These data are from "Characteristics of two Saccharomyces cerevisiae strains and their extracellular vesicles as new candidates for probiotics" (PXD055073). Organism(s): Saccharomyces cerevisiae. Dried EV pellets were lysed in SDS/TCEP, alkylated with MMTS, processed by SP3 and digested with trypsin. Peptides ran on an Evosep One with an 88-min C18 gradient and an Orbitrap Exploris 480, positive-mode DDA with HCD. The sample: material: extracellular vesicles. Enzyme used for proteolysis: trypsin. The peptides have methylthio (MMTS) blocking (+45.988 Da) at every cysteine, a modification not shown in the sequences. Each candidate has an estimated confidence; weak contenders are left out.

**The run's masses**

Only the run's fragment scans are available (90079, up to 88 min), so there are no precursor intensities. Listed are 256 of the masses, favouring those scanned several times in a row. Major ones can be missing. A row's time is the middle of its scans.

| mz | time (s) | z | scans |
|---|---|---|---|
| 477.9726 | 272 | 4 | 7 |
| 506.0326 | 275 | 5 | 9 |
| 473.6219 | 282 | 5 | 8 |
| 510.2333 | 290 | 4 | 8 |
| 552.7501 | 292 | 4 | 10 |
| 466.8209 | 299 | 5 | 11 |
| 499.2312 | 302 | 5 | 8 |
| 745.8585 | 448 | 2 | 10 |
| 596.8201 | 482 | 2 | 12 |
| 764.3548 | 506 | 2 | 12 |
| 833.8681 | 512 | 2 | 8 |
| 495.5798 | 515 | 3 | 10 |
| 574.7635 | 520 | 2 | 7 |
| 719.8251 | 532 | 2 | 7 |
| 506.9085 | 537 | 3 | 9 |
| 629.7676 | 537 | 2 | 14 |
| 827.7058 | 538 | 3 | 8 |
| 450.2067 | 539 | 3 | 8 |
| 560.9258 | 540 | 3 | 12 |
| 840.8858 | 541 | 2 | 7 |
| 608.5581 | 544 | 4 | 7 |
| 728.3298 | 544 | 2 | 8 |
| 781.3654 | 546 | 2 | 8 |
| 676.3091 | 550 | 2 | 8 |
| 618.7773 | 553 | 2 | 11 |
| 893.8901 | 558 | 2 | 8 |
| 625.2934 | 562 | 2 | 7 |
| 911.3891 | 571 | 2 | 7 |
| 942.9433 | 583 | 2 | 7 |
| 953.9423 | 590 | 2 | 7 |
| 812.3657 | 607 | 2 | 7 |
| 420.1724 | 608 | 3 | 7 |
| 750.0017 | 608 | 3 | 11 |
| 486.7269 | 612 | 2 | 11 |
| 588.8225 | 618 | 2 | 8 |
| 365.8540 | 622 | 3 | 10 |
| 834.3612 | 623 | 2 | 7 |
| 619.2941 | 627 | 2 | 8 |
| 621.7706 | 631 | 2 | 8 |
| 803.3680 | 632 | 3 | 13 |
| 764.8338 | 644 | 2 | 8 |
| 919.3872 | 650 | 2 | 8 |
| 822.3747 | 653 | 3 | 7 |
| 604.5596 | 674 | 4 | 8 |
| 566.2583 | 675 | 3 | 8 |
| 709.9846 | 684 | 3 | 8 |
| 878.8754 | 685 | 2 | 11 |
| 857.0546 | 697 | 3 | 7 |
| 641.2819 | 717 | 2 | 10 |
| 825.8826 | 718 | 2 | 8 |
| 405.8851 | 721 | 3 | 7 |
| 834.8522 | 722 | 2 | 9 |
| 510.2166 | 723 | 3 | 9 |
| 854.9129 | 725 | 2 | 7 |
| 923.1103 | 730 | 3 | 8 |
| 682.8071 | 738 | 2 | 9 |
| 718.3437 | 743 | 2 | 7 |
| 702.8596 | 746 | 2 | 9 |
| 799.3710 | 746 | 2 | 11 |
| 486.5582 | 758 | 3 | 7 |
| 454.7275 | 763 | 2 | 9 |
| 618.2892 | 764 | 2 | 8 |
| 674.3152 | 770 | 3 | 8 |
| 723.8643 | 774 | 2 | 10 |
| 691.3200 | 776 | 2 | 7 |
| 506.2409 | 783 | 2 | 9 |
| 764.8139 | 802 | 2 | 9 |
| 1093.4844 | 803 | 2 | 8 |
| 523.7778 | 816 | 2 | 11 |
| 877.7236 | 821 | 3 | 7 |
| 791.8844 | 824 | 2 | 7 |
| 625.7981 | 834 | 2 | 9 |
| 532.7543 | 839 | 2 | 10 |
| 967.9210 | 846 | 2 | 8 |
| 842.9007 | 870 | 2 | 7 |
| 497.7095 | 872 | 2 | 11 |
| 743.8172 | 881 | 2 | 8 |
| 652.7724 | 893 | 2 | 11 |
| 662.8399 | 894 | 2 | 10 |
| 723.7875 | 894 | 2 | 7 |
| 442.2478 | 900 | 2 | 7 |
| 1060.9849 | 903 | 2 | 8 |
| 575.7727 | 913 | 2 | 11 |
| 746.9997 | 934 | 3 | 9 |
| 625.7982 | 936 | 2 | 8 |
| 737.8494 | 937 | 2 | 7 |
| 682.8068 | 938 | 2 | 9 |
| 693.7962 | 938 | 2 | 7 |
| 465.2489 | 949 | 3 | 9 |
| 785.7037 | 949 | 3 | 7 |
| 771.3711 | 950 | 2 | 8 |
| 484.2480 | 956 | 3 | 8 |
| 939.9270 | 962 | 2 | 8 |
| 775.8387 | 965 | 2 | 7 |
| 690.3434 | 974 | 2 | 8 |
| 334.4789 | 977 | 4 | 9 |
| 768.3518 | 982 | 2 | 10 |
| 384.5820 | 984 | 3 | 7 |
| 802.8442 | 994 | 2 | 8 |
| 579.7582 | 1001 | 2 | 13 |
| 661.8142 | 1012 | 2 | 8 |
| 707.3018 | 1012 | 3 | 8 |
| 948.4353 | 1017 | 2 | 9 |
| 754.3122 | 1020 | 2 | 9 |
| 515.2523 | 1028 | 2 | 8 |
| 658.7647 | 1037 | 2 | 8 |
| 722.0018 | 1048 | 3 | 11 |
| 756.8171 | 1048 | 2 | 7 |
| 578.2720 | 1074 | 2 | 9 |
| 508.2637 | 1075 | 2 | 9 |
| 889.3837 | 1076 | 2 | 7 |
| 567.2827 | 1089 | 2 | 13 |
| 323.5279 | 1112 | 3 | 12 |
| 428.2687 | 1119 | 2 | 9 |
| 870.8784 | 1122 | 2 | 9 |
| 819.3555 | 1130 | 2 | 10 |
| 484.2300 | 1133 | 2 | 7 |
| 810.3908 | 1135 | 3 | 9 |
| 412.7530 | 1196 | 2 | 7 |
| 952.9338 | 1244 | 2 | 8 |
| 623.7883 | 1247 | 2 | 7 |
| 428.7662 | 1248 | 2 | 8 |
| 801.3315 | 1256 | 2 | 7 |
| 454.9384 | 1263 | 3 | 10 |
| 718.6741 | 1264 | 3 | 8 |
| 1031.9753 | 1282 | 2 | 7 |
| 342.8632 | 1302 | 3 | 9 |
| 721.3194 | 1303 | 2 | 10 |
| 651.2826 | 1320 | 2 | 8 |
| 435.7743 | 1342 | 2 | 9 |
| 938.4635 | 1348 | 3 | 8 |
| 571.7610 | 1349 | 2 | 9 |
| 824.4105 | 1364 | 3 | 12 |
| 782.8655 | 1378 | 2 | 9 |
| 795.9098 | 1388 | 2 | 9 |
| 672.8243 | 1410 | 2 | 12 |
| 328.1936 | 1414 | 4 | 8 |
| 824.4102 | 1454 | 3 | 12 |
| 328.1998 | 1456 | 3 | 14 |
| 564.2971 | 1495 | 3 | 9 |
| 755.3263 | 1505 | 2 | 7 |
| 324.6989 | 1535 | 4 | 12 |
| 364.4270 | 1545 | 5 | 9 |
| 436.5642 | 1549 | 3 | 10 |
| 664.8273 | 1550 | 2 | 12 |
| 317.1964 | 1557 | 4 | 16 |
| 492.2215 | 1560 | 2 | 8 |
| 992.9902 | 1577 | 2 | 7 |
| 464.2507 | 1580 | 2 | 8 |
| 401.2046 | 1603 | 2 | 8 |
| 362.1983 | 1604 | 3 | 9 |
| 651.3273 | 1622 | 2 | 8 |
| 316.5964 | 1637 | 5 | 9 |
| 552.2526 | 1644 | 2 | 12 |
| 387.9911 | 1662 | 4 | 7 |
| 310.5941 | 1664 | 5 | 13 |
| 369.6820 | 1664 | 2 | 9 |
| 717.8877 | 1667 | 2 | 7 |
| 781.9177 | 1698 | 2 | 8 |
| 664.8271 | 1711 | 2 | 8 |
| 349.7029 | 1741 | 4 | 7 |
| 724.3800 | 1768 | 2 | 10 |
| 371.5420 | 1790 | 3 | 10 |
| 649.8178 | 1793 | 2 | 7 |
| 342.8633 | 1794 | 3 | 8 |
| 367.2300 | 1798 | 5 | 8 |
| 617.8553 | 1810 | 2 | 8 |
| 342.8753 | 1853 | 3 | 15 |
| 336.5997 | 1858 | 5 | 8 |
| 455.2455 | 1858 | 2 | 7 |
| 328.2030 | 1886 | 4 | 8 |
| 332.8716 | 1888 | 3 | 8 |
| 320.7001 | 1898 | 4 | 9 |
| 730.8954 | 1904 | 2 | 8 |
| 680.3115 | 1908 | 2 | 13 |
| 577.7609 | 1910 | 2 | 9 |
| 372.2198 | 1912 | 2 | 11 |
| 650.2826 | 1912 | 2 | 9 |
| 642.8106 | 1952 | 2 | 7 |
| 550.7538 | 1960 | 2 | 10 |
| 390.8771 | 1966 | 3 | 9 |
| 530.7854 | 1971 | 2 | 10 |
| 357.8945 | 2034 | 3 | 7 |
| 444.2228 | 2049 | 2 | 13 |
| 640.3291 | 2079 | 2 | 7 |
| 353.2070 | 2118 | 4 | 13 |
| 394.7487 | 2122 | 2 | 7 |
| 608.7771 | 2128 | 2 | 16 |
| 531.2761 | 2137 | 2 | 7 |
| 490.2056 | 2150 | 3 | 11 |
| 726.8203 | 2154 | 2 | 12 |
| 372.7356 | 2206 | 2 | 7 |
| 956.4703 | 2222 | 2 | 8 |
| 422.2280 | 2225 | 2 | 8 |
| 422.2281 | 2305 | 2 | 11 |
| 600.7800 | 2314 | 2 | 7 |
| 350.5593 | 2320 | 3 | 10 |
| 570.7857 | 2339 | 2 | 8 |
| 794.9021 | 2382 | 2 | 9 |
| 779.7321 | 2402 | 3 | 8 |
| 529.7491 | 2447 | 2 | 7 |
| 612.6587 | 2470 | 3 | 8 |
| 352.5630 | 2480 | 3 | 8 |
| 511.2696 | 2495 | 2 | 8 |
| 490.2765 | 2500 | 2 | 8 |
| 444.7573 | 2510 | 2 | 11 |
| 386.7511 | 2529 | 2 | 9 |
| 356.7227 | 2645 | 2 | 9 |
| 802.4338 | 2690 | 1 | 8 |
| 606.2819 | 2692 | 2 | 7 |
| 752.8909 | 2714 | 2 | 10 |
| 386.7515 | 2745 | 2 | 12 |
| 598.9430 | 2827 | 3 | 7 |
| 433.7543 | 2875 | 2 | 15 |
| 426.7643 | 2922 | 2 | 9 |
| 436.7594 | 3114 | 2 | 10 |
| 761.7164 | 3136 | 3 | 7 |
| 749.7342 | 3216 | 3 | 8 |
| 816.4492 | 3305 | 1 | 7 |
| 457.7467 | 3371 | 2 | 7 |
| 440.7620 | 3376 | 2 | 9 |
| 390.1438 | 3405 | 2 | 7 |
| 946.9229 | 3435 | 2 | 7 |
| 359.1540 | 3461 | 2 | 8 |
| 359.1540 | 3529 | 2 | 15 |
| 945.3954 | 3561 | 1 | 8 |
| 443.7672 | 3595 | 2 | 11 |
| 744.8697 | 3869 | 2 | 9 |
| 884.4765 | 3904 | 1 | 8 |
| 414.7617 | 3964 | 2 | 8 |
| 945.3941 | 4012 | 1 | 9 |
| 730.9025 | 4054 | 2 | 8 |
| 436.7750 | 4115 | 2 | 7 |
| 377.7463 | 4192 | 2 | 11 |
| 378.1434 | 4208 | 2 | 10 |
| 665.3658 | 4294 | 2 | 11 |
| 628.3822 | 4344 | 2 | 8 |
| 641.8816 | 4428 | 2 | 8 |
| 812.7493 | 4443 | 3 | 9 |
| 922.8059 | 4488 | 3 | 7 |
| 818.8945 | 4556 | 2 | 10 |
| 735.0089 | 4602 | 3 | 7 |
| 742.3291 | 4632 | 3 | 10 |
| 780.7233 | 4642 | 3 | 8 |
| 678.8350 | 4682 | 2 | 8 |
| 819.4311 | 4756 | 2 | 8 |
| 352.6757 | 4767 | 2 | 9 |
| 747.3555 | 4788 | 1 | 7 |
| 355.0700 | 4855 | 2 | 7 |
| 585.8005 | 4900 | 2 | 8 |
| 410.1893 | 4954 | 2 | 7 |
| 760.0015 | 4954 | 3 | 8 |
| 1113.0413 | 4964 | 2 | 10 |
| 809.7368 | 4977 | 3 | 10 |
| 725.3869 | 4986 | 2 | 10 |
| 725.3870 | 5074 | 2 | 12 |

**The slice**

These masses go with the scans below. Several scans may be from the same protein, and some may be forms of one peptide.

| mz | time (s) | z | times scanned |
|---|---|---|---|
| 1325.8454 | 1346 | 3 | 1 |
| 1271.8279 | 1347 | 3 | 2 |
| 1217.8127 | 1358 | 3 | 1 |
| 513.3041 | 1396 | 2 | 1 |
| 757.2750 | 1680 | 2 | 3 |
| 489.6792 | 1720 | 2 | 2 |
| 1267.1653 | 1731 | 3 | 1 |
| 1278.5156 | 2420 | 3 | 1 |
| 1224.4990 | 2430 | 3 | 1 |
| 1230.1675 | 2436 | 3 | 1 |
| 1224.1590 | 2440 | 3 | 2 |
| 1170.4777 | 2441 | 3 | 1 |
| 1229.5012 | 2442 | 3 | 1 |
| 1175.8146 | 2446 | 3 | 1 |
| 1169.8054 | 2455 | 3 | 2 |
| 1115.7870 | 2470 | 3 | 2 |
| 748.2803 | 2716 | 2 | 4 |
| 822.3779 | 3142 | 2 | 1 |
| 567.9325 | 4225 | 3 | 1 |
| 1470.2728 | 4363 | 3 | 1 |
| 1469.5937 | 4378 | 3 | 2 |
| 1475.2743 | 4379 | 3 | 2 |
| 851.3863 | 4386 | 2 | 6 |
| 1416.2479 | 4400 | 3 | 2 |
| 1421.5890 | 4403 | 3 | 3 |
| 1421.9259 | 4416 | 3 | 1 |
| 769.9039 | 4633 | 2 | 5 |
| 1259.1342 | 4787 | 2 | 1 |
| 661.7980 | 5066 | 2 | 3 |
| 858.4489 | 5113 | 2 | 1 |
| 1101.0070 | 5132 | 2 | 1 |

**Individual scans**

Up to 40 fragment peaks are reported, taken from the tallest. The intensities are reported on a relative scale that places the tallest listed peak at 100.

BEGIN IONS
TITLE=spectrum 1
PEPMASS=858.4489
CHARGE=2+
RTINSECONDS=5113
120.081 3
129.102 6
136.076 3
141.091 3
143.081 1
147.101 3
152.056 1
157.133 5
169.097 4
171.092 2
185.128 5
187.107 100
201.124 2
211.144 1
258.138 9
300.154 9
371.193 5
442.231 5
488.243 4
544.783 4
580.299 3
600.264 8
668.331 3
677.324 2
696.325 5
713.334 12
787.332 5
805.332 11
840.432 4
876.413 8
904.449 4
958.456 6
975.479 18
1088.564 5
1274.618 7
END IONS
Proposed peptide: ALNDADIYVIADLAAPA 0.99
From: 1,3-beta-glucanosyltransferase GAS1 (GAS1, P22146)
Fragment ions: {"136.076": "imm(Y)", "143.081": "int. AA", "157.133": "a2", "169.097": "y2-H2O", "185.128": "b2", "187.107": "y2", "300.154": "int. ADI", "371.193": "int. ADLA", "600.264": "b6", "696.325": "b7-NH3", "713.334": "b7", "876.413": "b8", "958.456": "b9-NH3", "975.479": "b9", "1088.564": "b10", "1274.618": "b12"}

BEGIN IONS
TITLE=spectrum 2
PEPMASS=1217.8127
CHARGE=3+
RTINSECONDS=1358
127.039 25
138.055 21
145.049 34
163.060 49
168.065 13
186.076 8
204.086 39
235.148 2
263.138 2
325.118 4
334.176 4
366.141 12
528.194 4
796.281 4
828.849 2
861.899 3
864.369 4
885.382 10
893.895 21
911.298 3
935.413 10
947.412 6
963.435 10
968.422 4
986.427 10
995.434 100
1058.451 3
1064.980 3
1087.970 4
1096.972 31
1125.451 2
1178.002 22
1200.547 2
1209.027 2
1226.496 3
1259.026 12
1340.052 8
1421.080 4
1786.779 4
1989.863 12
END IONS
Proposed peptide: VYAIN(HexNAc2Hex9)TTLDHSECM(ox)K 0.90
From: 1,3-beta-glucanosyltransferase GAS1 (GAS1, P22146)
Fragment ions: {"138.055": "oxonium HexNAc fragment", "168.065": "oxonium HexNAc-2H2O", "186.076": "oxonium HexNAc-H2O", "204.086": "oxonium HexNAc", "235.148": "a2", "263.138": "b2", "334.176": "b3", "366.141": "oxonium HexHexNAc", "528.194": "oxonium Hex2HexNAc", "796.281": "y6", "893.895": "Y0++", "911.298": "y7", "995.434": "Y1++", "1096.972": "Y2++", "1125.451": "y9", "1178.002": "Y3++", "1226.496": "y10", "1259.026": "Y4++", "1340.052": "Y5++", "1786.779": "Y0", "1989.863": "Y1"}

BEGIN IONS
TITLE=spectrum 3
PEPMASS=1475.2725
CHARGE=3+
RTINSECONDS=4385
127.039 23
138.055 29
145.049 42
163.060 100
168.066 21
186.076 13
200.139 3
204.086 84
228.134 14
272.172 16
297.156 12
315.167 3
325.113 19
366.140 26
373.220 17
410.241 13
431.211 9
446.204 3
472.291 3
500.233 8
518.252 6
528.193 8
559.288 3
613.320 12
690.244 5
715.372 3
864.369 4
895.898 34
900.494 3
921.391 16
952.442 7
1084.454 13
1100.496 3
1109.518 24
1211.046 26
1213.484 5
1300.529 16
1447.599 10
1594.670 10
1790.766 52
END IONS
Proposed peptide: NLSIPVFFSEYGCNEVTPR carrying about 2206 Da of N-glycan of unsettled composition 0.90
From: 1,3-beta-glucanosyltransferase GAS1 (GAS1, P22146)
Fragment ions: {"138.055": "oxonium HexNAc fragment", "168.066": "oxonium HexNAc-2H2O", "186.076": "oxonium HexNAc-H2O", "200.139": "a2", "204.086": "oxonium HexNAc", "228.134": "b2", "272.172": "y2", "297.156": "b3-H2O", "315.167": "b3", "366.140": "oxonium HexHexNAc", "373.220": "y3", "410.241": "b4-H2O", "472.291": "y4", "528.193": "oxonium Hex2HexNAc", "715.372": "y6", "864.369": "y7", "895.898": "y15++", "900.494": "b8-H2O", "921.391": "y8", "952.442": "y16++", "1084.454": "y9", "1109.518": "Y0++", "1211.046": "Y1++", "1213.484": "y10", "1300.529": "y11", "1447.599": "y12", "1594.670": "y13"}

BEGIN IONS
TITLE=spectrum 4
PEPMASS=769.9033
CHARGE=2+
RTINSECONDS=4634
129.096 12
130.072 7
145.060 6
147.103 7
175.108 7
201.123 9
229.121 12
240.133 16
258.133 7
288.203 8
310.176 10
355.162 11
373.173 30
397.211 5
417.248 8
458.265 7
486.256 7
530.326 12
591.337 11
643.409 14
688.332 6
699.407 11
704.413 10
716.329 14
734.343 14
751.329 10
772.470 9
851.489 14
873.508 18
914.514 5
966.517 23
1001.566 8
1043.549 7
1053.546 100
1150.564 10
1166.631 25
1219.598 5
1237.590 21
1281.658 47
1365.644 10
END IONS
Proposed peptide: GSIDISDFLTETIK 0.99
From: Probable ATP-dependent permease (ADP1, P25371)
Fragment ions: {"145.060": "b2", "201.123": "int. SI", "229.121": "int. ID", "240.133": "b3-H2O", "355.162": "b4-H2O", "373.173": "b4", "458.265": "a5", "486.256": "b5", "591.337": "y5", "704.413": "y6", "851.489": "y7", "966.517": "y8", "1053.546": "y9", "1166.631": "y10", "1281.658": "y11"}

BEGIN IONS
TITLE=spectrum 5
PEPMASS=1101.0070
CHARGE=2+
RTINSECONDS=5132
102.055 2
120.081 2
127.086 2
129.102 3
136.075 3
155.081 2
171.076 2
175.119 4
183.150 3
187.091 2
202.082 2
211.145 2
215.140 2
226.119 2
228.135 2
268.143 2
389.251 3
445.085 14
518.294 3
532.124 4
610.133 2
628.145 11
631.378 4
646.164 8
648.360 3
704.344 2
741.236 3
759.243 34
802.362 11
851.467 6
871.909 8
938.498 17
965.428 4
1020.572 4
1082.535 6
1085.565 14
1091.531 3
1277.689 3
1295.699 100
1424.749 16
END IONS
Proposed peptide: not identified

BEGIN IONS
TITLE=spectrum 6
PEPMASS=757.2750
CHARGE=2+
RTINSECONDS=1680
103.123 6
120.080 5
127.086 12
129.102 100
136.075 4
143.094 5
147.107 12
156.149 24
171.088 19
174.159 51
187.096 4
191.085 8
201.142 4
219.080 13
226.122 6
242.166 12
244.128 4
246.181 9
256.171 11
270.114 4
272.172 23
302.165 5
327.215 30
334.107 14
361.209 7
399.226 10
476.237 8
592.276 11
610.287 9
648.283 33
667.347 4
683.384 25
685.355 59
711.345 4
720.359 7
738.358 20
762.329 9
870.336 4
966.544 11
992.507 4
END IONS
Proposed peptide: M(ox)ADYFACGDDDVK via the M+2 peak 0.90
From: a variant or close relative of 1,3-beta-glucanosyltransferase GAS1 (GAS1, P22146)
Fragment ions: {"120.080": "imm(F)", "129.102": "y1-H2O", "136.075": "imm(Y)", "191.085": "a2", "219.080": "b2", "246.181": "y2", "334.107": "b3", "361.209": "y3", "476.237": "y4", "648.283": "y6"}

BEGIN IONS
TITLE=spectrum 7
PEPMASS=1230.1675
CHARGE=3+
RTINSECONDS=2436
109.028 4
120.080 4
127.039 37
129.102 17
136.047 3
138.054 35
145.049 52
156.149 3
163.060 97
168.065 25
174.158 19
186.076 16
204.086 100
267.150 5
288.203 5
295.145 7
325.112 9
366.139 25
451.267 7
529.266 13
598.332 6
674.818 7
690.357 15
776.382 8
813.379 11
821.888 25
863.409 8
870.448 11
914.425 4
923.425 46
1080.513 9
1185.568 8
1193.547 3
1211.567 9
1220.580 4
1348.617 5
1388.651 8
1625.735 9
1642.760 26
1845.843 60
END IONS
Proposed peptide: FFYSNNGSQFYIR with an N-glycan of about 2044 Da, composition not settled, taking the precursor as the M+2 isotope peak 0.90
From: 1,3-beta-glucanosyltransferase GAS1 (GAS1, P22146)
Fragment ions: {"120.080": "imm(F)", "138.054": "oxonium HexNAc fragment", "168.065": "oxonium HexNAc-2H2O", "186.076": "oxonium HexNAc-H2O", "204.086": "oxonium HexNAc", "267.150": "a2", "288.203": "y2", "295.145": "b2", "366.139": "oxonium HexHexNAc", "451.267": "y3", "598.332": "y4", "674.818": "y11++", "821.888": "Y0++", "870.448": "y7", "923.425": "Y1++", "1185.568": "y10", "1642.760": "Y0", "1845.843": "Y1"}

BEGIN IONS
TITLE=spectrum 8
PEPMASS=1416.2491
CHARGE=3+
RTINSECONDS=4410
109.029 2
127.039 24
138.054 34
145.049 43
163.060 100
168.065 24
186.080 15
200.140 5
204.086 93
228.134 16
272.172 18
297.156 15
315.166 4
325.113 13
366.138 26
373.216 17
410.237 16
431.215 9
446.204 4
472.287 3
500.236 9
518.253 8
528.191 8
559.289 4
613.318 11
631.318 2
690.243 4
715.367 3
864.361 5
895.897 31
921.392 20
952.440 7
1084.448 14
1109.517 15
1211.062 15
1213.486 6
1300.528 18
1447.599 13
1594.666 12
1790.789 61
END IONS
Proposed peptide: N(HexNAc2Hex10)LSIPVFFSEYGCNEVTPR via the M+2 peak 0.90
From: 1,3-beta-glucanosyltransferase GAS1 (GAS1, P22146)
Fragment ions: {"138.054": "oxonium HexNAc fragment", "168.065": "oxonium HexNAc-2H2O", "200.140": "a2", "204.086": "oxonium HexNAc", "228.134": "b2", "272.172": "y2", "297.156": "b3-H2O", "315.166": "b3", "366.138": "oxonium HexHexNAc", "373.216": "y3", "410.237": "b4-H2O", "472.287": "y4", "528.191": "oxonium Hex2HexNAc", "715.367": "y6", "864.361": "y7", "895.897": "y15++", "921.392": "y8", "952.440": "y16++", "1084.448": "y9", "1109.517": "Y0++", "1211.062": "Y1++", "1213.486": "y10", "1300.528": "y11", "1447.599": "y12", "1594.666": "y13", "1790.789": "y15"}

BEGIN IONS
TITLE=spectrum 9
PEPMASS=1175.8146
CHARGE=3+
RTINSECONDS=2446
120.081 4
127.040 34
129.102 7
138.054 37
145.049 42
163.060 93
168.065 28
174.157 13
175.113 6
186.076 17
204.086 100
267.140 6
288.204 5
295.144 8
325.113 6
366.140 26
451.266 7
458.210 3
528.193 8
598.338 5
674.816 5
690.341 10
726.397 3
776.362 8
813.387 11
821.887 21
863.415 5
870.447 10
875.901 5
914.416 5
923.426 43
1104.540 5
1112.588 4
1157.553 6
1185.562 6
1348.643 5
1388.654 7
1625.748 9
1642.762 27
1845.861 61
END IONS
Proposed peptide: FFYSNNGSQFYIR carrying about 1882 Da of N-glycan of unsettled composition, taking the precursor as the M+1 isotope peak 0.90
From: 1,3-beta-glucanosyltransferase GAS1 (GAS1, P22146)
Fragment ions: {"120.081": "imm(F)", "138.054": "oxonium HexNAc fragment", "168.065": "oxonium HexNAc-2H2O", "186.076": "oxonium HexNAc-H2O", "204.086": "oxonium HexNAc", "288.204": "y2", "295.144": "b2", "366.140": "oxonium HexHexNAc", "451.266": "y3", "458.210": "b3", "528.193": "oxonium Hex2HexNAc", "598.338": "y4", "674.816": "y11++", "726.397": "y5", "821.887": "Y0++", "870.447": "y7", "923.426": "Y1++", "1185.562": "y10", "1348.643": "y11", "1642.762": "Y0", "1845.861": "Y1"}

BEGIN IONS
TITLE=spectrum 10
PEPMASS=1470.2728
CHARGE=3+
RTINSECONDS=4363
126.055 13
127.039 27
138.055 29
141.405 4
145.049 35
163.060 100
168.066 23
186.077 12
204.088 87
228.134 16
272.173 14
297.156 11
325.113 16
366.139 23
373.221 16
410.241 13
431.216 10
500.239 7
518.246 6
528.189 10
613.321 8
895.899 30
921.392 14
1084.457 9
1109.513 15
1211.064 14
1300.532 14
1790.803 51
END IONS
Proposed peptide: NLSIPVFFSEYGCNEVTPR carrying about 2191 Da of N-glycan of unsettled composition 0.90
From: 1,3-beta-glucanosyltransferase GAS1 (GAS1, P22146)
Fragment ions: {"138.055": "oxonium HexNAc fragment", "168.066": "oxonium HexNAc-2H2O", "186.077": "oxonium HexNAc-H2O", "204.088": "oxonium HexNAc", "228.134": "b2", "272.173": "y2", "297.156": "b3-H2O", "366.139": "oxonium HexHexNAc", "373.221": "y3", "410.241": "b4-H2O", "528.189": "oxonium Hex2HexNAc", "895.899": "y15++", "921.392": "y8", "1084.457": "y9", "1109.513": "Y0++", "1211.064": "Y1++", "1300.532": "y11", "1790.803": "y15"}

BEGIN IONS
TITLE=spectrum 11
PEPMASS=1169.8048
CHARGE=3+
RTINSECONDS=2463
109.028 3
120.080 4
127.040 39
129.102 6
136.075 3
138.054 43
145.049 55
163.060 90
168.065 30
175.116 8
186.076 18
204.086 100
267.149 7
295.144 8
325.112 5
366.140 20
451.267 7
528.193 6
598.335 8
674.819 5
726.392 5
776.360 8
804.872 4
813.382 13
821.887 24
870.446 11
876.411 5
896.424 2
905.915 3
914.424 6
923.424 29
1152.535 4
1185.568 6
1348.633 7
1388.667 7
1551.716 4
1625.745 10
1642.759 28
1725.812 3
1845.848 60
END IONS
Proposed peptide: FFYSNN(HexNAc2Hex9)GSQFYIR 0.90
From: 1,3-beta-glucanosyltransferase GAS1 (GAS1, P22146)
Fragment ions: {"120.080": "imm(F)", "136.075": "imm(Y)", "138.054": "oxonium HexNAc fragment", "168.065": "oxonium HexNAc-2H2O", "175.116": "y1", "186.076": "oxonium HexNAc-H2O", "204.086": "oxonium HexNAc", "267.149": "a2", "295.144": "b2", "366.140": "oxonium HexHexNAc", "451.267": "y3", "528.193": "oxonium Hex2HexNAc", "598.335": "y4", "674.819": "y11++", "726.392": "y5", "821.887": "Y0++", "870.446": "y7", "923.424": "Y1++", "1185.568": "y10", "1348.633": "y11", "1642.759": "Y0", "1845.848": "Y1"}

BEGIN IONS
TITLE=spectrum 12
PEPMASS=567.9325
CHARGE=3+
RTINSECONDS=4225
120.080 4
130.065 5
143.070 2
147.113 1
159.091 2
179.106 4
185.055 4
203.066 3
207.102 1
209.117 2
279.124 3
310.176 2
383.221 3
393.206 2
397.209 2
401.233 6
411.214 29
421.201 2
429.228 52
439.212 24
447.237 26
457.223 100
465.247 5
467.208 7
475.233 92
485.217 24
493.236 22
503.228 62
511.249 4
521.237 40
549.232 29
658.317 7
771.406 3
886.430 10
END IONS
Proposed peptide: DDPTWTVDLFNSYK via the M+1 peak 0.90
From: 1,3-beta-glucanosyltransferase GAS1 (GAS1, P22146)
Fragment ions: {"120.080": "imm(F)", "147.113": "y1", "159.091": "imm(W)", "203.066": "a2", "310.176": "y2", "397.209": "y3", "493.236": "y4-H2O", "511.249": "y4", "658.317": "y5", "771.406": "y6", "886.430": "y7"}

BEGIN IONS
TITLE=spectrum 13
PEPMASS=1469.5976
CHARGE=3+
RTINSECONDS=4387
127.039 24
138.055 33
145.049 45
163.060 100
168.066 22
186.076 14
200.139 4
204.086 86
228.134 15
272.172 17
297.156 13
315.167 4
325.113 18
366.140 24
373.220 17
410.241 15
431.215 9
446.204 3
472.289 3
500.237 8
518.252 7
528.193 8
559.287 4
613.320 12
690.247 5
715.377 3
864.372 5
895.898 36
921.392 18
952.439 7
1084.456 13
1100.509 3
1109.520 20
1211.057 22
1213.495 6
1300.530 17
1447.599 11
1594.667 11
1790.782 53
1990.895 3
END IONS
Proposed peptide: N(HexNAc2Hex11)LSIPVFFSEYGCNEVTPR 0.90
From: 1,3-beta-glucanosyltransferase GAS1 (GAS1, P22146)
Fragment ions: {"138.055": "oxonium HexNAc fragment", "168.066": "oxonium HexNAc-2H2O", "186.076": "oxonium HexNAc-H2O", "200.139": "a2", "204.086": "oxonium HexNAc", "228.134": "b2", "272.172": "y2", "297.156": "b3-H2O", "315.167": "b3", "366.140": "oxonium HexHexNAc", "373.220": "y3", "410.241": "b4-H2O", "472.289": "y4", "528.193": "oxonium Hex2HexNAc", "715.377": "y6", "864.372": "y7", "895.898": "y15++", "921.392": "y8", "952.439": "y16++", "1084.456": "y9", "1109.520": "Y0++", "1211.057": "Y1++", "1213.495": "y10", "1300.530": "y11", "1447.599": "y12", "1594.667": "y13", "1790.782": "y15", "1990.895": "y17"}

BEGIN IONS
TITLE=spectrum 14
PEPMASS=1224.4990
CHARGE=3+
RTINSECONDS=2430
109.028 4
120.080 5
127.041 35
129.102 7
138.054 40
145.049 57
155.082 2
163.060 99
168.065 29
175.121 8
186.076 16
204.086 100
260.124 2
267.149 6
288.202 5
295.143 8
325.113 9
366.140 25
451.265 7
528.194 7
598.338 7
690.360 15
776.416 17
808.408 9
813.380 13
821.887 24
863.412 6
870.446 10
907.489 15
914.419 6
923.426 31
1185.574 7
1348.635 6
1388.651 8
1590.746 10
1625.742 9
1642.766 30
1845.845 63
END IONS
Proposed peptide: FFYSNNGSQFYIR with an N-glycan of about 2029 Da, composition not settled 0.90
From: 1,3-beta-glucanosyltransferase GAS1 (GAS1, P22146)
Fragment ions: {"120.080": "imm(F)", "138.054": "oxonium HexNAc fragment", "168.065": "oxonium HexNAc-2H2O", "175.121": "y1", "186.076": "oxonium HexNAc-H2O", "204.086": "oxonium HexNAc", "267.149": "a2", "288.202": "y2", "295.143": "b2", "366.140": "oxonium HexHexNAc", "451.265": "y3", "528.194": "oxonium Hex2HexNAc", "598.338": "y4", "821.887": "Y0++", "870.446": "y7", "923.426": "Y1++", "1185.574": "y10", "1348.635": "y11", "1642.766": "Y0", "1845.845": "Y1"}

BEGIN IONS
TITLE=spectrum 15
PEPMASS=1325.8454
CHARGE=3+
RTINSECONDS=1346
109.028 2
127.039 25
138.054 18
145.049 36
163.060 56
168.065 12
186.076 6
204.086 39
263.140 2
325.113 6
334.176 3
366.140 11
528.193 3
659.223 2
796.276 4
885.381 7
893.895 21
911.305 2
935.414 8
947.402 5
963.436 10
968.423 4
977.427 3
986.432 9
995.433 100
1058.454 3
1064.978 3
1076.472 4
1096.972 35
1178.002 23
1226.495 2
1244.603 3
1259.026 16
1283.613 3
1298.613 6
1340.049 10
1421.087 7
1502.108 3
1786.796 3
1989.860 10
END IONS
Proposed peptide: VYAIN(HexNAc2Hex11)TTLDHSECM(ox)K 0.90
From: 1,3-beta-glucanosyltransferase GAS1 (GAS1, P22146)
Fragment ions: {"138.054": "oxonium HexNAc fragment", "168.065": "oxonium HexNAc-2H2O", "186.076": "oxonium HexNAc-H2O", "204.086": "oxonium HexNAc", "263.140": "b2", "334.176": "b3", "366.140": "oxonium HexHexNAc", "528.193": "oxonium Hex2HexNAc", "659.223": "y5", "796.276": "y6", "893.895": "Y0++", "911.305": "y7", "995.433": "Y1++", "1096.972": "Y2++", "1178.002": "Y3++", "1226.495": "y10", "1259.026": "Y4++", "1340.049": "Y5++", "1786.796": "Y0", "1989.860": "Y1"}

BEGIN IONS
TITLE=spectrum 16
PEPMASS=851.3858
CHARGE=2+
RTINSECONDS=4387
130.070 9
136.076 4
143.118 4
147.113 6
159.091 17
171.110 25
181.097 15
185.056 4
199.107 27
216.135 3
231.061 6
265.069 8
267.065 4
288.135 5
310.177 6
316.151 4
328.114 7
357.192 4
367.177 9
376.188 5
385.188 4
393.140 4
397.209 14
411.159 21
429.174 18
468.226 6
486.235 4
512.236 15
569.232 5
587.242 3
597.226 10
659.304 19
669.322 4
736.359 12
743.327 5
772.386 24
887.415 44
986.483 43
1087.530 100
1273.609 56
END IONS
Proposed peptide: DDPTWTVDLFN(deam)SYK 0.99
From: 1,3-beta-glucanosyltransferase GAS1 (GAS1, P22146)
Fragment ions: {"136.076": "imm(Y)", "147.113": "y1", "159.091": "imm(W)", "181.097": "int. PT-H2O", "199.107": "int. PT", "231.061": "b2", "288.135": "int. TW", "310.177": "y2", "316.151": "int. TVD", "328.114": "b3", "367.177": "int. PTW-H2O", "376.188": "int. DLF", "385.188": "int. PTW", "397.209": "y3", "486.235": "int. PTWT", "512.236": "y4", "597.226": "b5-H2O", "659.304": "y5", "736.359": "y12++", "772.386": "y6", "887.415": "y7", "986.483": "y8", "1087.530": "y9", "1273.609": "y10"}

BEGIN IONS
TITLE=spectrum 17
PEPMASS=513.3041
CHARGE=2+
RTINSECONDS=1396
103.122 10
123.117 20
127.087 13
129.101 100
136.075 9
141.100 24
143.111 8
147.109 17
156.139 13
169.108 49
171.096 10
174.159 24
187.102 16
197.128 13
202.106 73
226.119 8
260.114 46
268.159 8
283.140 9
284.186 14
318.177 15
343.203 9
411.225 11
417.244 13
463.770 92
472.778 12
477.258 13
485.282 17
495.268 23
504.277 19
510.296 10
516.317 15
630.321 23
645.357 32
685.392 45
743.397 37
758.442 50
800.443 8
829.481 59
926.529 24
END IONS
Proposed peptide: VPAIEVVGNK 0.99
From: 1,3-beta-glucanosyltransferase GAS1 (GAS1, P22146)
Fragment ions: {"129.101": "y1-H2O", "197.128": "b2", "318.177": "y3", "411.225": "int. PAIE", "417.244": "y4", "463.770": "y9++", "510.296": "b5", "516.317": "y5", "645.357": "y6", "758.442": "y7", "829.481": "y8", "926.529": "y9"}

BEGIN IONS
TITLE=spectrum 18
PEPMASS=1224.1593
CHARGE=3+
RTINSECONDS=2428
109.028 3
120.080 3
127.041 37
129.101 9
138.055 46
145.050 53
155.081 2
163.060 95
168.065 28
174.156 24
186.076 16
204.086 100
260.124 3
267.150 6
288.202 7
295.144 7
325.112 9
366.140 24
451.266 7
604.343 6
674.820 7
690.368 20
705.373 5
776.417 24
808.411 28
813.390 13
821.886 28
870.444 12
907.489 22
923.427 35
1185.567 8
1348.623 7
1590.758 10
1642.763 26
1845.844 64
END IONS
Proposed peptide: FFYSNN(HexNAc2Hex10)GSQFYIR via the M+1 peak 0.90
From: 1,3-beta-glucanosyltransferase GAS1 (GAS1, P22146)
Fragment ions: {"120.080": "imm(F)", "138.055": "oxonium HexNAc fragment", "168.065": "oxonium HexNAc-2H2O", "186.076": "oxonium HexNAc-H2O", "204.086": "oxonium HexNAc", "267.150": "a2", "288.202": "y2", "295.144": "b2", "366.140": "oxonium HexHexNAc", "451.266": "y3", "674.820": "y11++", "821.886": "Y0++", "870.444": "y7", "923.427": "Y1++", "1185.567": "y10", "1348.623": "y11", "1642.763": "Y0", "1845.844": "Y1"}

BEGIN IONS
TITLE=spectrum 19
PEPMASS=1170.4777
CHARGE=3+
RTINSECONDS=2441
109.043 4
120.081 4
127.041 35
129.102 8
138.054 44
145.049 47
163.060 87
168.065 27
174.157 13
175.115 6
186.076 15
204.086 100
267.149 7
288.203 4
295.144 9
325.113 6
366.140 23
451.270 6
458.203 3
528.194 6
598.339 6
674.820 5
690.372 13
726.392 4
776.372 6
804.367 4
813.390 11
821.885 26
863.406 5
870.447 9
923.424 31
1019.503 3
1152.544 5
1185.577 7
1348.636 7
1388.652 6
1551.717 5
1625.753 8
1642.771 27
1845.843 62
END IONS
Proposed peptide: FFYSNN(HexNAc2Hex9)GSQFYIR via the M+2 peak 0.90
From: 1,3-beta-glucanosyltransferase GAS1 (GAS1, P22146)
Fragment ions: {"120.081": "imm(F)", "138.054": "oxonium HexNAc fragment", "168.065": "oxonium HexNAc-2H2O", "186.076": "oxonium HexNAc-H2O", "204.086": "oxonium HexNAc", "267.149": "a2", "288.203": "y2", "295.144": "b2", "366.140": "oxonium HexHexNAc", "451.270": "y3", "458.203": "b3", "528.194": "oxonium Hex2HexNAc", "598.339": "y4", "674.820": "y11++", "726.392": "y5", "821.885": "Y0++", "870.447": "y7", "923.424": "Y1++", "1185.577": "y10", "1348.636": "y11", "1642.771": "Y0", "1845.843": "Y1"}

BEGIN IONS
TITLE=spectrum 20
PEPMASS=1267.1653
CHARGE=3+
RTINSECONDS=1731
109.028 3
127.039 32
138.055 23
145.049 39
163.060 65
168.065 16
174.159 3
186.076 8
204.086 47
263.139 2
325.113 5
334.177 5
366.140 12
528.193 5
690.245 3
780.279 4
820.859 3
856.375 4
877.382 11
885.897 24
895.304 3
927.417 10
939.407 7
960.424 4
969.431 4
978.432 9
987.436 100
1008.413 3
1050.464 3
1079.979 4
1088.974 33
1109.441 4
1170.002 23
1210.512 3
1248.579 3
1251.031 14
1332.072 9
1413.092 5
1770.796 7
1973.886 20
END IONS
Proposed peptide: VYAIN(HexNAc2Hex10)TTLDHSECMK via the M+2 peak 0.90
From: 1,3-beta-glucanosyltransferase GAS1 (GAS1, P22146)
Fragment ions: {"138.055": "oxonium HexNAc fragment", "168.065": "oxonium HexNAc-2H2O", "186.076": "oxonium HexNAc-H2O", "204.086": "oxonium HexNAc", "263.139": "b2", "334.177": "b3", "366.140": "oxonium HexHexNAc", "528.193": "oxonium Hex2HexNAc", "780.279": "y6", "885.897": "Y0++", "895.304": "y7", "987.436": "Y1++", "1008.413": "y8", "1088.974": "Y2++", "1109.441": "y9", "1170.002": "Y3++", "1210.512": "y10", "1251.031": "Y4++", "1332.072": "Y5++", "1770.796": "Y0", "1973.886": "Y1"}

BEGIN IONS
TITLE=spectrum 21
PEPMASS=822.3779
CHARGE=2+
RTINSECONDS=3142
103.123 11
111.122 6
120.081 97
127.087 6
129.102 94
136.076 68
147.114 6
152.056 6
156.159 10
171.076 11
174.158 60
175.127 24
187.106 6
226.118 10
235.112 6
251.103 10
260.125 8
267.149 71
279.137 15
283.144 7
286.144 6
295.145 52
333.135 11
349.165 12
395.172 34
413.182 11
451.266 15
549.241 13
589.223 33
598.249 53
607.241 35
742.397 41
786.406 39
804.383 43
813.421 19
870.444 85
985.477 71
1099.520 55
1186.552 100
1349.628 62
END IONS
Proposed peptide: FFYSNN(deam)GSQFYIR 0.99
From: 1,3-beta-glucanosyltransferase GAS1 (GAS1, P22146)
Fragment ions: {"120.081": "imm(F)", "136.076": "imm(Y)", "251.103": "int. YS", "267.149": "a2", "295.145": "b2", "451.266": "y3", "813.421": "y6", "870.444": "y7", "985.477": "y8", "1099.520": "y9", "1186.552": "y10", "1349.628": "y11"}

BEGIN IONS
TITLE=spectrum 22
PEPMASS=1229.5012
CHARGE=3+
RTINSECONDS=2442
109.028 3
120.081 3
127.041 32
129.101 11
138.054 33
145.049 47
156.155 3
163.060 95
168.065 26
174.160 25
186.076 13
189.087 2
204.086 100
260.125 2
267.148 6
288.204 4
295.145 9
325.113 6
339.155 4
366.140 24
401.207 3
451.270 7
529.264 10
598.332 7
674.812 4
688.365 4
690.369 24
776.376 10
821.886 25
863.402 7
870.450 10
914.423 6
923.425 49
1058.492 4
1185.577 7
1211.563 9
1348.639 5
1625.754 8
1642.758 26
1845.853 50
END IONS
Proposed peptide: FFYSNNGSQFYIR carrying about 2044 Da of N-glycan of unsettled composition 0.90
From: 1,3-beta-glucanosyltransferase GAS1 (GAS1, P22146)
Fragment ions: {"120.081": "imm(F)", "138.054": "oxonium HexNAc fragment", "168.065": "oxonium HexNAc-2H2O", "186.076": "oxonium HexNAc-H2O", "204.086": "oxonium HexNAc", "267.148": "a2", "288.204": "y2", "295.145": "b2", "366.140": "oxonium HexHexNAc", "451.270": "y3", "598.332": "y4", "674.812": "y11++", "821.886": "Y0++", "870.450": "y7", "923.425": "Y1++", "1185.577": "y10", "1348.639": "y11", "1642.758": "Y0", "1845.853": "Y1"}

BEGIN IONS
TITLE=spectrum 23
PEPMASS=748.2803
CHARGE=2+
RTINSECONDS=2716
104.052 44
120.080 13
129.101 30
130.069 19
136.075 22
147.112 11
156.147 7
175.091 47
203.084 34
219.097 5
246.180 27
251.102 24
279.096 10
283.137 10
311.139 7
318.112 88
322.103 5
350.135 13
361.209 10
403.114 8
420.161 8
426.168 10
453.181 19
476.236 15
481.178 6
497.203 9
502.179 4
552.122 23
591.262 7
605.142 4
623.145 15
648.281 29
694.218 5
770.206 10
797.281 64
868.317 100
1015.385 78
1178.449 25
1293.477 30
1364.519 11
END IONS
Proposed peptide: MADYFACGDDDVK 0.99
From: a variant or close relative of 1,3-beta-glucanosyltransferase GAS1 (GAS1, P22146)
Fragment ions: {"104.052": "imm(M)", "120.080": "imm(F)", "129.101": "y1-H2O", "136.075": "imm(Y)", "147.112": "y1", "175.091": "a2", "203.084": "b2", "246.180": "y2", "251.102": "int. DY-CO", "279.096": "int. DY", "311.139": "int. YF", "318.112": "b3", "350.135": "int. ADY", "361.209": "y3", "426.168": "int. DYF", "453.181": "a4", "476.236": "y4", "481.178": "b4", "497.203": "int. ADYF", "591.262": "y5", "648.281": "y6", "797.281": "y7", "868.317": "y8", "1015.385": "y9", "1178.449": "y10", "1293.477": "y11", "1364.519": "y12"}

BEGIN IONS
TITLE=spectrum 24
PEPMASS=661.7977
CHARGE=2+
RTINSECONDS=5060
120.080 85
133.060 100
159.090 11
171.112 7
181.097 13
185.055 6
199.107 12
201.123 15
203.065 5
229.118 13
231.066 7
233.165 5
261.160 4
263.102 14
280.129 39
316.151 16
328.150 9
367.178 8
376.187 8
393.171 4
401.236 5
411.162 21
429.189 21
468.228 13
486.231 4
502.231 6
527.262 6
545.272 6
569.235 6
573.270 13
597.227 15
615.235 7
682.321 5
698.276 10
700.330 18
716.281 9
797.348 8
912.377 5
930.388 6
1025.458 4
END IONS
Proposed peptide: DDPTWTVDLFN 0.99
From: 1,3-beta-glucanosyltransferase GAS1 (GAS1, P22146)
Fragment ions: {"120.080": "imm(F)", "133.060": "y1", "159.090": "imm(W)", "171.112": "int. PT-CO", "181.097": "int. PT-H2O", "199.107": "int. PT", "201.123": "int. TV", "203.065": "a2", "229.118": "int. DL", "233.165": "int. LF-CO", "261.160": "int. LF", "263.102": "y2-NH3", "280.129": "y2", "316.151": "int. TVD", "376.187": "y3-NH3", "486.231": "int. PTWT", "502.231": "int. WTVD", "597.227": "b5-H2O", "615.235": "b5", "698.276": "b6-H2O", "700.330": "int. PTWTVD", "716.281": "b6", "797.348": "b7-H2O", "912.377": "b8-H2O", "930.388": "b8", "1025.458": "b9-H2O"}

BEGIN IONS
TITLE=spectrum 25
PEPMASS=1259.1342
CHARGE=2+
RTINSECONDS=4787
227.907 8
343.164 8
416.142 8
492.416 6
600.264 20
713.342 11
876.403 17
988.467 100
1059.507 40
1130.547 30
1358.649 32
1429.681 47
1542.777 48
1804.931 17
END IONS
Compared with scan 1, this peptide measures about 801.37 Da heavier. The peaks in common include scan 1's b6, b7 and b8. Moved by the same mass: scan 1's y2 to 988.467 (y9 here).
Proposed peptide: ALNDADIYVIADLAAPATSINRDD 0.90
From: 1,3-beta-glucanosyltransferase GAS1 (GAS1, P22146)
Fragment ions: {"343.164": "int. LND", "416.142": "int. NDAD", "600.264": "b6", "713.342": "b7", "876.403": "b8", "988.467": "y9", "1059.507": "y10", "1130.547": "y11", "1358.649": "y13", "1429.681": "y14", "1542.777": "y15", "1804.931": "y17"}

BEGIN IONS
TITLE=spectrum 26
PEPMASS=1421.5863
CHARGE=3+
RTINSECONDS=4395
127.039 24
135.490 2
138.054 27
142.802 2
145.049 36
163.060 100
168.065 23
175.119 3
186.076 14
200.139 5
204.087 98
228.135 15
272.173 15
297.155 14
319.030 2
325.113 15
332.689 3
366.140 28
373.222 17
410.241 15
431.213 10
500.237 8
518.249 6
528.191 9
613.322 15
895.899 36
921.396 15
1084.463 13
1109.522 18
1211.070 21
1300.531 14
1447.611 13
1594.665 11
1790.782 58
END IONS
Proposed peptide: NLSIPVFFSEYGCNEVTPR plus an N-glycan near 2044 Da; its composition is open, taking the precursor as the M+1 isotope peak 0.90
From: 1,3-beta-glucanosyltransferase GAS1 (GAS1, P22146)
Fragment ions: {"138.054": "oxonium HexNAc fragment", "168.065": "oxonium HexNAc-2H2O", "175.119": "y1", "186.076": "oxonium HexNAc-H2O", "200.139": "a2", "204.087": "oxonium HexNAc", "228.135": "b2", "272.173": "y2", "297.155": "b3-H2O", "366.140": "oxonium HexHexNAc", "373.222": "y3", "410.241": "b4-H2O", "528.191": "oxonium Hex2HexNAc", "895.899": "y15++", "921.396": "y8", "1084.463": "y9", "1109.522": "Y0++", "1211.070": "Y1++", "1300.531": "y11", "1447.611": "y12", "1594.665": "y13", "1790.782": "y15"}

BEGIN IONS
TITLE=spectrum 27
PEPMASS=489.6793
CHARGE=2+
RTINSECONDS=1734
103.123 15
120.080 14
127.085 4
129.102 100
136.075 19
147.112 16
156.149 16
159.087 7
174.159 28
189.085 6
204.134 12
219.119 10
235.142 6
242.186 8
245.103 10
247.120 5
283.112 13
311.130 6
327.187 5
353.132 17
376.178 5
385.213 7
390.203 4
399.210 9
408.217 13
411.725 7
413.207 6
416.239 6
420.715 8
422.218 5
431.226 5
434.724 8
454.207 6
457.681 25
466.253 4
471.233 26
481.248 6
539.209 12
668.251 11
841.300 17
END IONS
Proposed peptide: M(ox)YEWCGK 0.99
From: 1,3-beta-glucanosyltransferase GAS1 (GAS1, P22146)
Fragment ions: {"129.102": "y1-H2O", "136.075": "imm(Y)", "147.112": "y1", "204.134": "y2", "283.112": "a2", "353.132": "y3", "457.681": "parent-CH4SO++", "539.209": "y4", "668.251": "y5"}

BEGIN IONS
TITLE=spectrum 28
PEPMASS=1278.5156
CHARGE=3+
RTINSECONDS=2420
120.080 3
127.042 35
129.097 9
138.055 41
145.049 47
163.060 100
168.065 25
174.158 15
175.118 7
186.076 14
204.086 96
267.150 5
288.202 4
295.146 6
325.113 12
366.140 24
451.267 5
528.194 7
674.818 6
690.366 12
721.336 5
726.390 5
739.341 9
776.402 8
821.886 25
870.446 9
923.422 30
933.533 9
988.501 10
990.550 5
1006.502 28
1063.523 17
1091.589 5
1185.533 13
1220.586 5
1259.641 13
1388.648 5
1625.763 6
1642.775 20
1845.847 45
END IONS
Proposed peptide: FFYSNNGSQFYIR plus an N-glycan near 2191 Da; its composition is open 0.90
From: 1,3-beta-glucanosyltransferase GAS1 (GAS1, P22146)
Fragment ions: {"120.080": "imm(F)", "138.055": "oxonium HexNAc fragment", "168.065": "oxonium HexNAc-2H2O", "175.118": "y1", "186.076": "oxonium HexNAc-H2O", "204.086": "oxonium HexNAc", "267.150": "a2", "288.202": "y2", "295.146": "b2", "366.140": "oxonium HexHexNAc", "451.267": "y3", "528.194": "oxonium Hex2HexNAc", "674.818": "y11++", "726.390": "y5", "739.341": "y12-H2O++", "821.886": "Y0++", "870.446": "y7", "923.422": "Y1++", "1642.775": "Y0", "1845.847": "Y1"}

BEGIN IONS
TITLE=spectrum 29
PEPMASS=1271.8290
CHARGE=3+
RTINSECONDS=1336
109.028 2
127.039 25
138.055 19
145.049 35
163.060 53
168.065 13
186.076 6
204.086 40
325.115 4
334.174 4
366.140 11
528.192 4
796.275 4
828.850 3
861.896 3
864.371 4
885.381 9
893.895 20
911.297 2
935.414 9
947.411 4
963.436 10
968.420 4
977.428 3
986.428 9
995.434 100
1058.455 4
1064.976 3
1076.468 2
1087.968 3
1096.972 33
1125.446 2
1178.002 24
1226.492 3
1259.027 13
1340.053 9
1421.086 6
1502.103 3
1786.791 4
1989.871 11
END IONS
Proposed peptide: VYAIN(HexNAc2Hex10)TTLDHSECM(ox)K 0.90
From: 1,3-beta-glucanosyltransferase GAS1 (GAS1, P22146)
Fragment ions: {"138.055": "oxonium HexNAc fragment", "168.065": "oxonium HexNAc-2H2O", "186.076": "oxonium HexNAc-H2O", "204.086": "oxonium HexNAc", "334.174": "b3", "366.140": "oxonium HexHexNAc", "528.192": "oxonium Hex2HexNAc", "796.275": "y6", "893.895": "Y0++", "911.297": "y7", "995.434": "Y1++", "1096.972": "Y2++", "1125.446": "y9", "1178.002": "Y3++", "1226.492": "y10", "1259.027": "Y4++", "1340.053": "Y5++", "1786.791": "Y0", "1989.871": "Y1"}

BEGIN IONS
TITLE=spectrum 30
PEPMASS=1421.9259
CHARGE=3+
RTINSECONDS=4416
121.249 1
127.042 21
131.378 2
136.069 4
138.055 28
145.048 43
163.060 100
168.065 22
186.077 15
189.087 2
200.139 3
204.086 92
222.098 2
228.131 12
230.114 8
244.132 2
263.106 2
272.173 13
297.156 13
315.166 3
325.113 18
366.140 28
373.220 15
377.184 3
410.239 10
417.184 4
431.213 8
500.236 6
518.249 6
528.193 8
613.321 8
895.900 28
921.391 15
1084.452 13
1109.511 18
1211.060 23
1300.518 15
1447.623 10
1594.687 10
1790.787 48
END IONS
Proposed peptide: NLSIPVFFSEYGCNEVTPR with an N-glycan of about 2044 Da, composition not settled, taking the precursor as the M+2 isotope peak 0.90
From: 1,3-beta-glucanosyltransferase GAS1 (GAS1, P22146)
Fragment ions: {"138.055": "oxonium HexNAc fragment", "168.065": "oxonium HexNAc-2H2O", "186.077": "oxonium HexNAc-H2O", "200.139": "a2", "204.086": "oxonium HexNAc", "228.131": "b2", "272.173": "y2", "297.156": "b3-H2O", "315.166": "b3", "366.140": "oxonium HexHexNAc", "373.220": "y3", "410.239": "b4-H2O", "528.193": "oxonium Hex2HexNAc", "895.900": "y15++", "921.391": "y8", "1084.452": "y9", "1109.511": "Y0++", "1211.060": "Y1++", "1300.518": "y11", "1447.623": "y12", "1594.687": "y13", "1790.787": "y15"}

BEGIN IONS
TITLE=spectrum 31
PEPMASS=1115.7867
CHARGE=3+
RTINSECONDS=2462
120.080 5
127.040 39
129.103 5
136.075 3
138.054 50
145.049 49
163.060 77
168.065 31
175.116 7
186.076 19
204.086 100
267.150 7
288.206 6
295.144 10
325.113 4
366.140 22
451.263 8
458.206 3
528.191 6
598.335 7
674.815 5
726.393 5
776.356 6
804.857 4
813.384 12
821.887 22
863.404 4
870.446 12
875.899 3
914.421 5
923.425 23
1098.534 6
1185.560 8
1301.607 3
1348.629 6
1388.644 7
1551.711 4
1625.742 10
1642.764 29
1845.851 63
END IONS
Proposed peptide: FFYSNN(HexNAc2Hex8)GSQFYIR 0.90
From: 1,3-beta-glucanosyltransferase GAS1 (GAS1, P22146)
Fragment ions: {"120.080": "imm(F)", "136.075": "imm(Y)", "138.054": "oxonium HexNAc fragment", "168.065": "oxonium HexNAc-2H2O", "175.116": "y1", "186.076": "oxonium HexNAc-H2O", "204.086": "oxonium HexNAc", "267.150": "a2", "288.206": "y2", "295.144": "b2", "366.140": "oxonium HexHexNAc", "451.263": "y3", "458.206": "b3", "528.191": "oxonium Hex2HexNAc", "598.335": "y4", "674.815": "y11++", "726.393": "y5", "821.887": "Y0++", "870.446": "y7", "923.425": "Y1++", "1098.534": "y9", "1185.560": "y10", "1348.629": "y11", "1642.764": "Y0", "1845.851": "Y1"}

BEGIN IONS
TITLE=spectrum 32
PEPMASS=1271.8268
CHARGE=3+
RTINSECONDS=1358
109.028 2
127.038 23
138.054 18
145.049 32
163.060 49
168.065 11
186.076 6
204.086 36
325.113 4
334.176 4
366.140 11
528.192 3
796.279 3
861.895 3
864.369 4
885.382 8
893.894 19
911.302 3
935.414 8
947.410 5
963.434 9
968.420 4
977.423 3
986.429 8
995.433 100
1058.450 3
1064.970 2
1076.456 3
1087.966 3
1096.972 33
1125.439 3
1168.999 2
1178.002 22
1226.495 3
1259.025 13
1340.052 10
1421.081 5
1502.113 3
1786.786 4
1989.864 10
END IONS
Proposed peptide: VYAIN(HexNAc2Hex10)TTLDHSECM(ox)K 0.90
From: 1,3-beta-glucanosyltransferase GAS1 (GAS1, P22146)
Fragment ions: {"138.054": "oxonium HexNAc fragment", "168.065": "oxonium HexNAc-2H2O", "186.076": "oxonium HexNAc-H2O", "204.086": "oxonium HexNAc", "334.176": "b3", "366.140": "oxonium HexHexNAc", "528.192": "oxonium Hex2HexNAc", "796.279": "y6", "893.894": "Y0++", "911.302": "y7", "995.433": "Y1++", "1096.972": "Y2++", "1125.439": "y9", "1178.002": "Y3++", "1226.495": "y10", "1259.025": "Y4++", "1340.052": "Y5++", "1786.786": "Y0", "1989.864": "Y1"}

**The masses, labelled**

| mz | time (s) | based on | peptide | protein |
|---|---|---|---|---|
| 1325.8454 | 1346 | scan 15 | VYAIN(HexNAc2Hex11)TTLDHSECM(ox)K | GAS1 |
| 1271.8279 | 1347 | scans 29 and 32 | VYAIN(HexNAc2Hex10)TTLDHSECM(ox)K | GAS1 |
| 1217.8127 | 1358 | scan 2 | VYAIN(HexNAc2Hex9)TTLDHSECM(ox)K | GAS1 |
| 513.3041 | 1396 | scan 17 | VPAIEVVGNK | GAS1 |
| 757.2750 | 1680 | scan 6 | M(ox)ADYFACGDDDVK via the M+2 peak | a variant or close relative of GAS1 |
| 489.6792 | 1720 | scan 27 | M(ox)YEWCGK | GAS1 |
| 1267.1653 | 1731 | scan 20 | VYAIN(HexNAc2Hex10)TTLDHSECMK via the M+2 peak | GAS1 |
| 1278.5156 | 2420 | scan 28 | FFYSNNGSQFYIR plus an N-glycan near 2191 Da; its composition is open | GAS1 |
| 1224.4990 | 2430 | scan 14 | FFYSNNGSQFYIR, glycosylated (about 2029 Da of glycan, composition uncertain) | GAS1 |
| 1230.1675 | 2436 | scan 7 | FFYSNNGSQFYIR, glycosylated (about 2044 Da of glycan, composition uncertain), taking the precursor as the M+2 isotope peak | GAS1 |
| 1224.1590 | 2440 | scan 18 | FFYSNN(HexNAc2Hex10)GSQFYIR via the M+1 peak | GAS1 |
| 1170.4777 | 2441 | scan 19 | FFYSNN(HexNAc2Hex9)GSQFYIR via the M+2 peak | GAS1 |
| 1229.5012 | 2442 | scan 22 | FFYSNNGSQFYIR carrying about 2044 Da of N-glycan of unsettled composition | GAS1 |
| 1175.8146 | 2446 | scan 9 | FFYSNNGSQFYIR carrying about 1882 Da of N-glycan of unsettled composition, taking the precursor as the M+1 isotope peak | GAS1 |
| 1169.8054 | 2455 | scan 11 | FFYSNN(HexNAc2Hex9)GSQFYIR | GAS1 |
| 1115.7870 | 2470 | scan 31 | FFYSNN(HexNAc2Hex8)GSQFYIR | GAS1 |
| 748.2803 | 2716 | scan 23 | MADYFACGDDDVK | a variant or close relative of GAS1 |
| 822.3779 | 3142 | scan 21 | FFYSNN(deam)GSQFYIR | GAS1 |
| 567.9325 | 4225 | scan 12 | DDPTWTVDLFNSYK via the M+1 peak | GAS1 |
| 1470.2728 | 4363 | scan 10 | NLSIPVFFSEYGCNEVTPR plus an N-glycan near 2191 Da; its composition is open | GAS1 |
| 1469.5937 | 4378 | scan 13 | N(HexNAc2Hex11)LSIPVFFSEYGCNEVTPR | GAS1 |
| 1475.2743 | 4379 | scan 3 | NLSIPVFFSEYGCNEVTPR carrying about 2206 Da of N-glycan of unsettled composition | GAS1 |
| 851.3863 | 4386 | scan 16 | DDPTWTVDLFN(deam)SYK | GAS1 |
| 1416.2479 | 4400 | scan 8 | N(HexNAc2Hex10)LSIPVFFSEYGCNEVTPR via the M+2 peak | GAS1 |
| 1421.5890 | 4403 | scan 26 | NLSIPVFFSEYGCNEVTPR plus an N-glycan near 2044 Da; its composition is open, taking the precursor as the M+1 isotope peak | GAS1 |
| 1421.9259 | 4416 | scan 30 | NLSIPVFFSEYGCNEVTPR plus an N-glycan near 2044 Da; its composition is open, taking the precursor as the M+2 isotope peak | GAS1 |
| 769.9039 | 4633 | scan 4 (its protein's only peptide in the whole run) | GSIDISDFLTETIK | ADP1 (rests on one peptide) |
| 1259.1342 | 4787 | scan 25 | ALNDADIYVIADLAAPATSINRDD | GAS1 |
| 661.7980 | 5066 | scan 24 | DDPTWTVDLFN | GAS1 |
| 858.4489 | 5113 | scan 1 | ALNDADIYVIADLAAPA | GAS1 |
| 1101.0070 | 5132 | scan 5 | unassigned | - |

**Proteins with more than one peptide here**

- Scans 1, 2, 3, 6, 7, 8, 9, 10, 11, 12, 13, 14, 15, 16, 17, 18, 19, 20, 21, 22, 23, 24, 25, 26, 27, 28, 29, 30, 31 and 32: 10 peptides of 1,3-beta-glucanosyltransferase GAS1 (GAS1, P22146) or of its close relatives.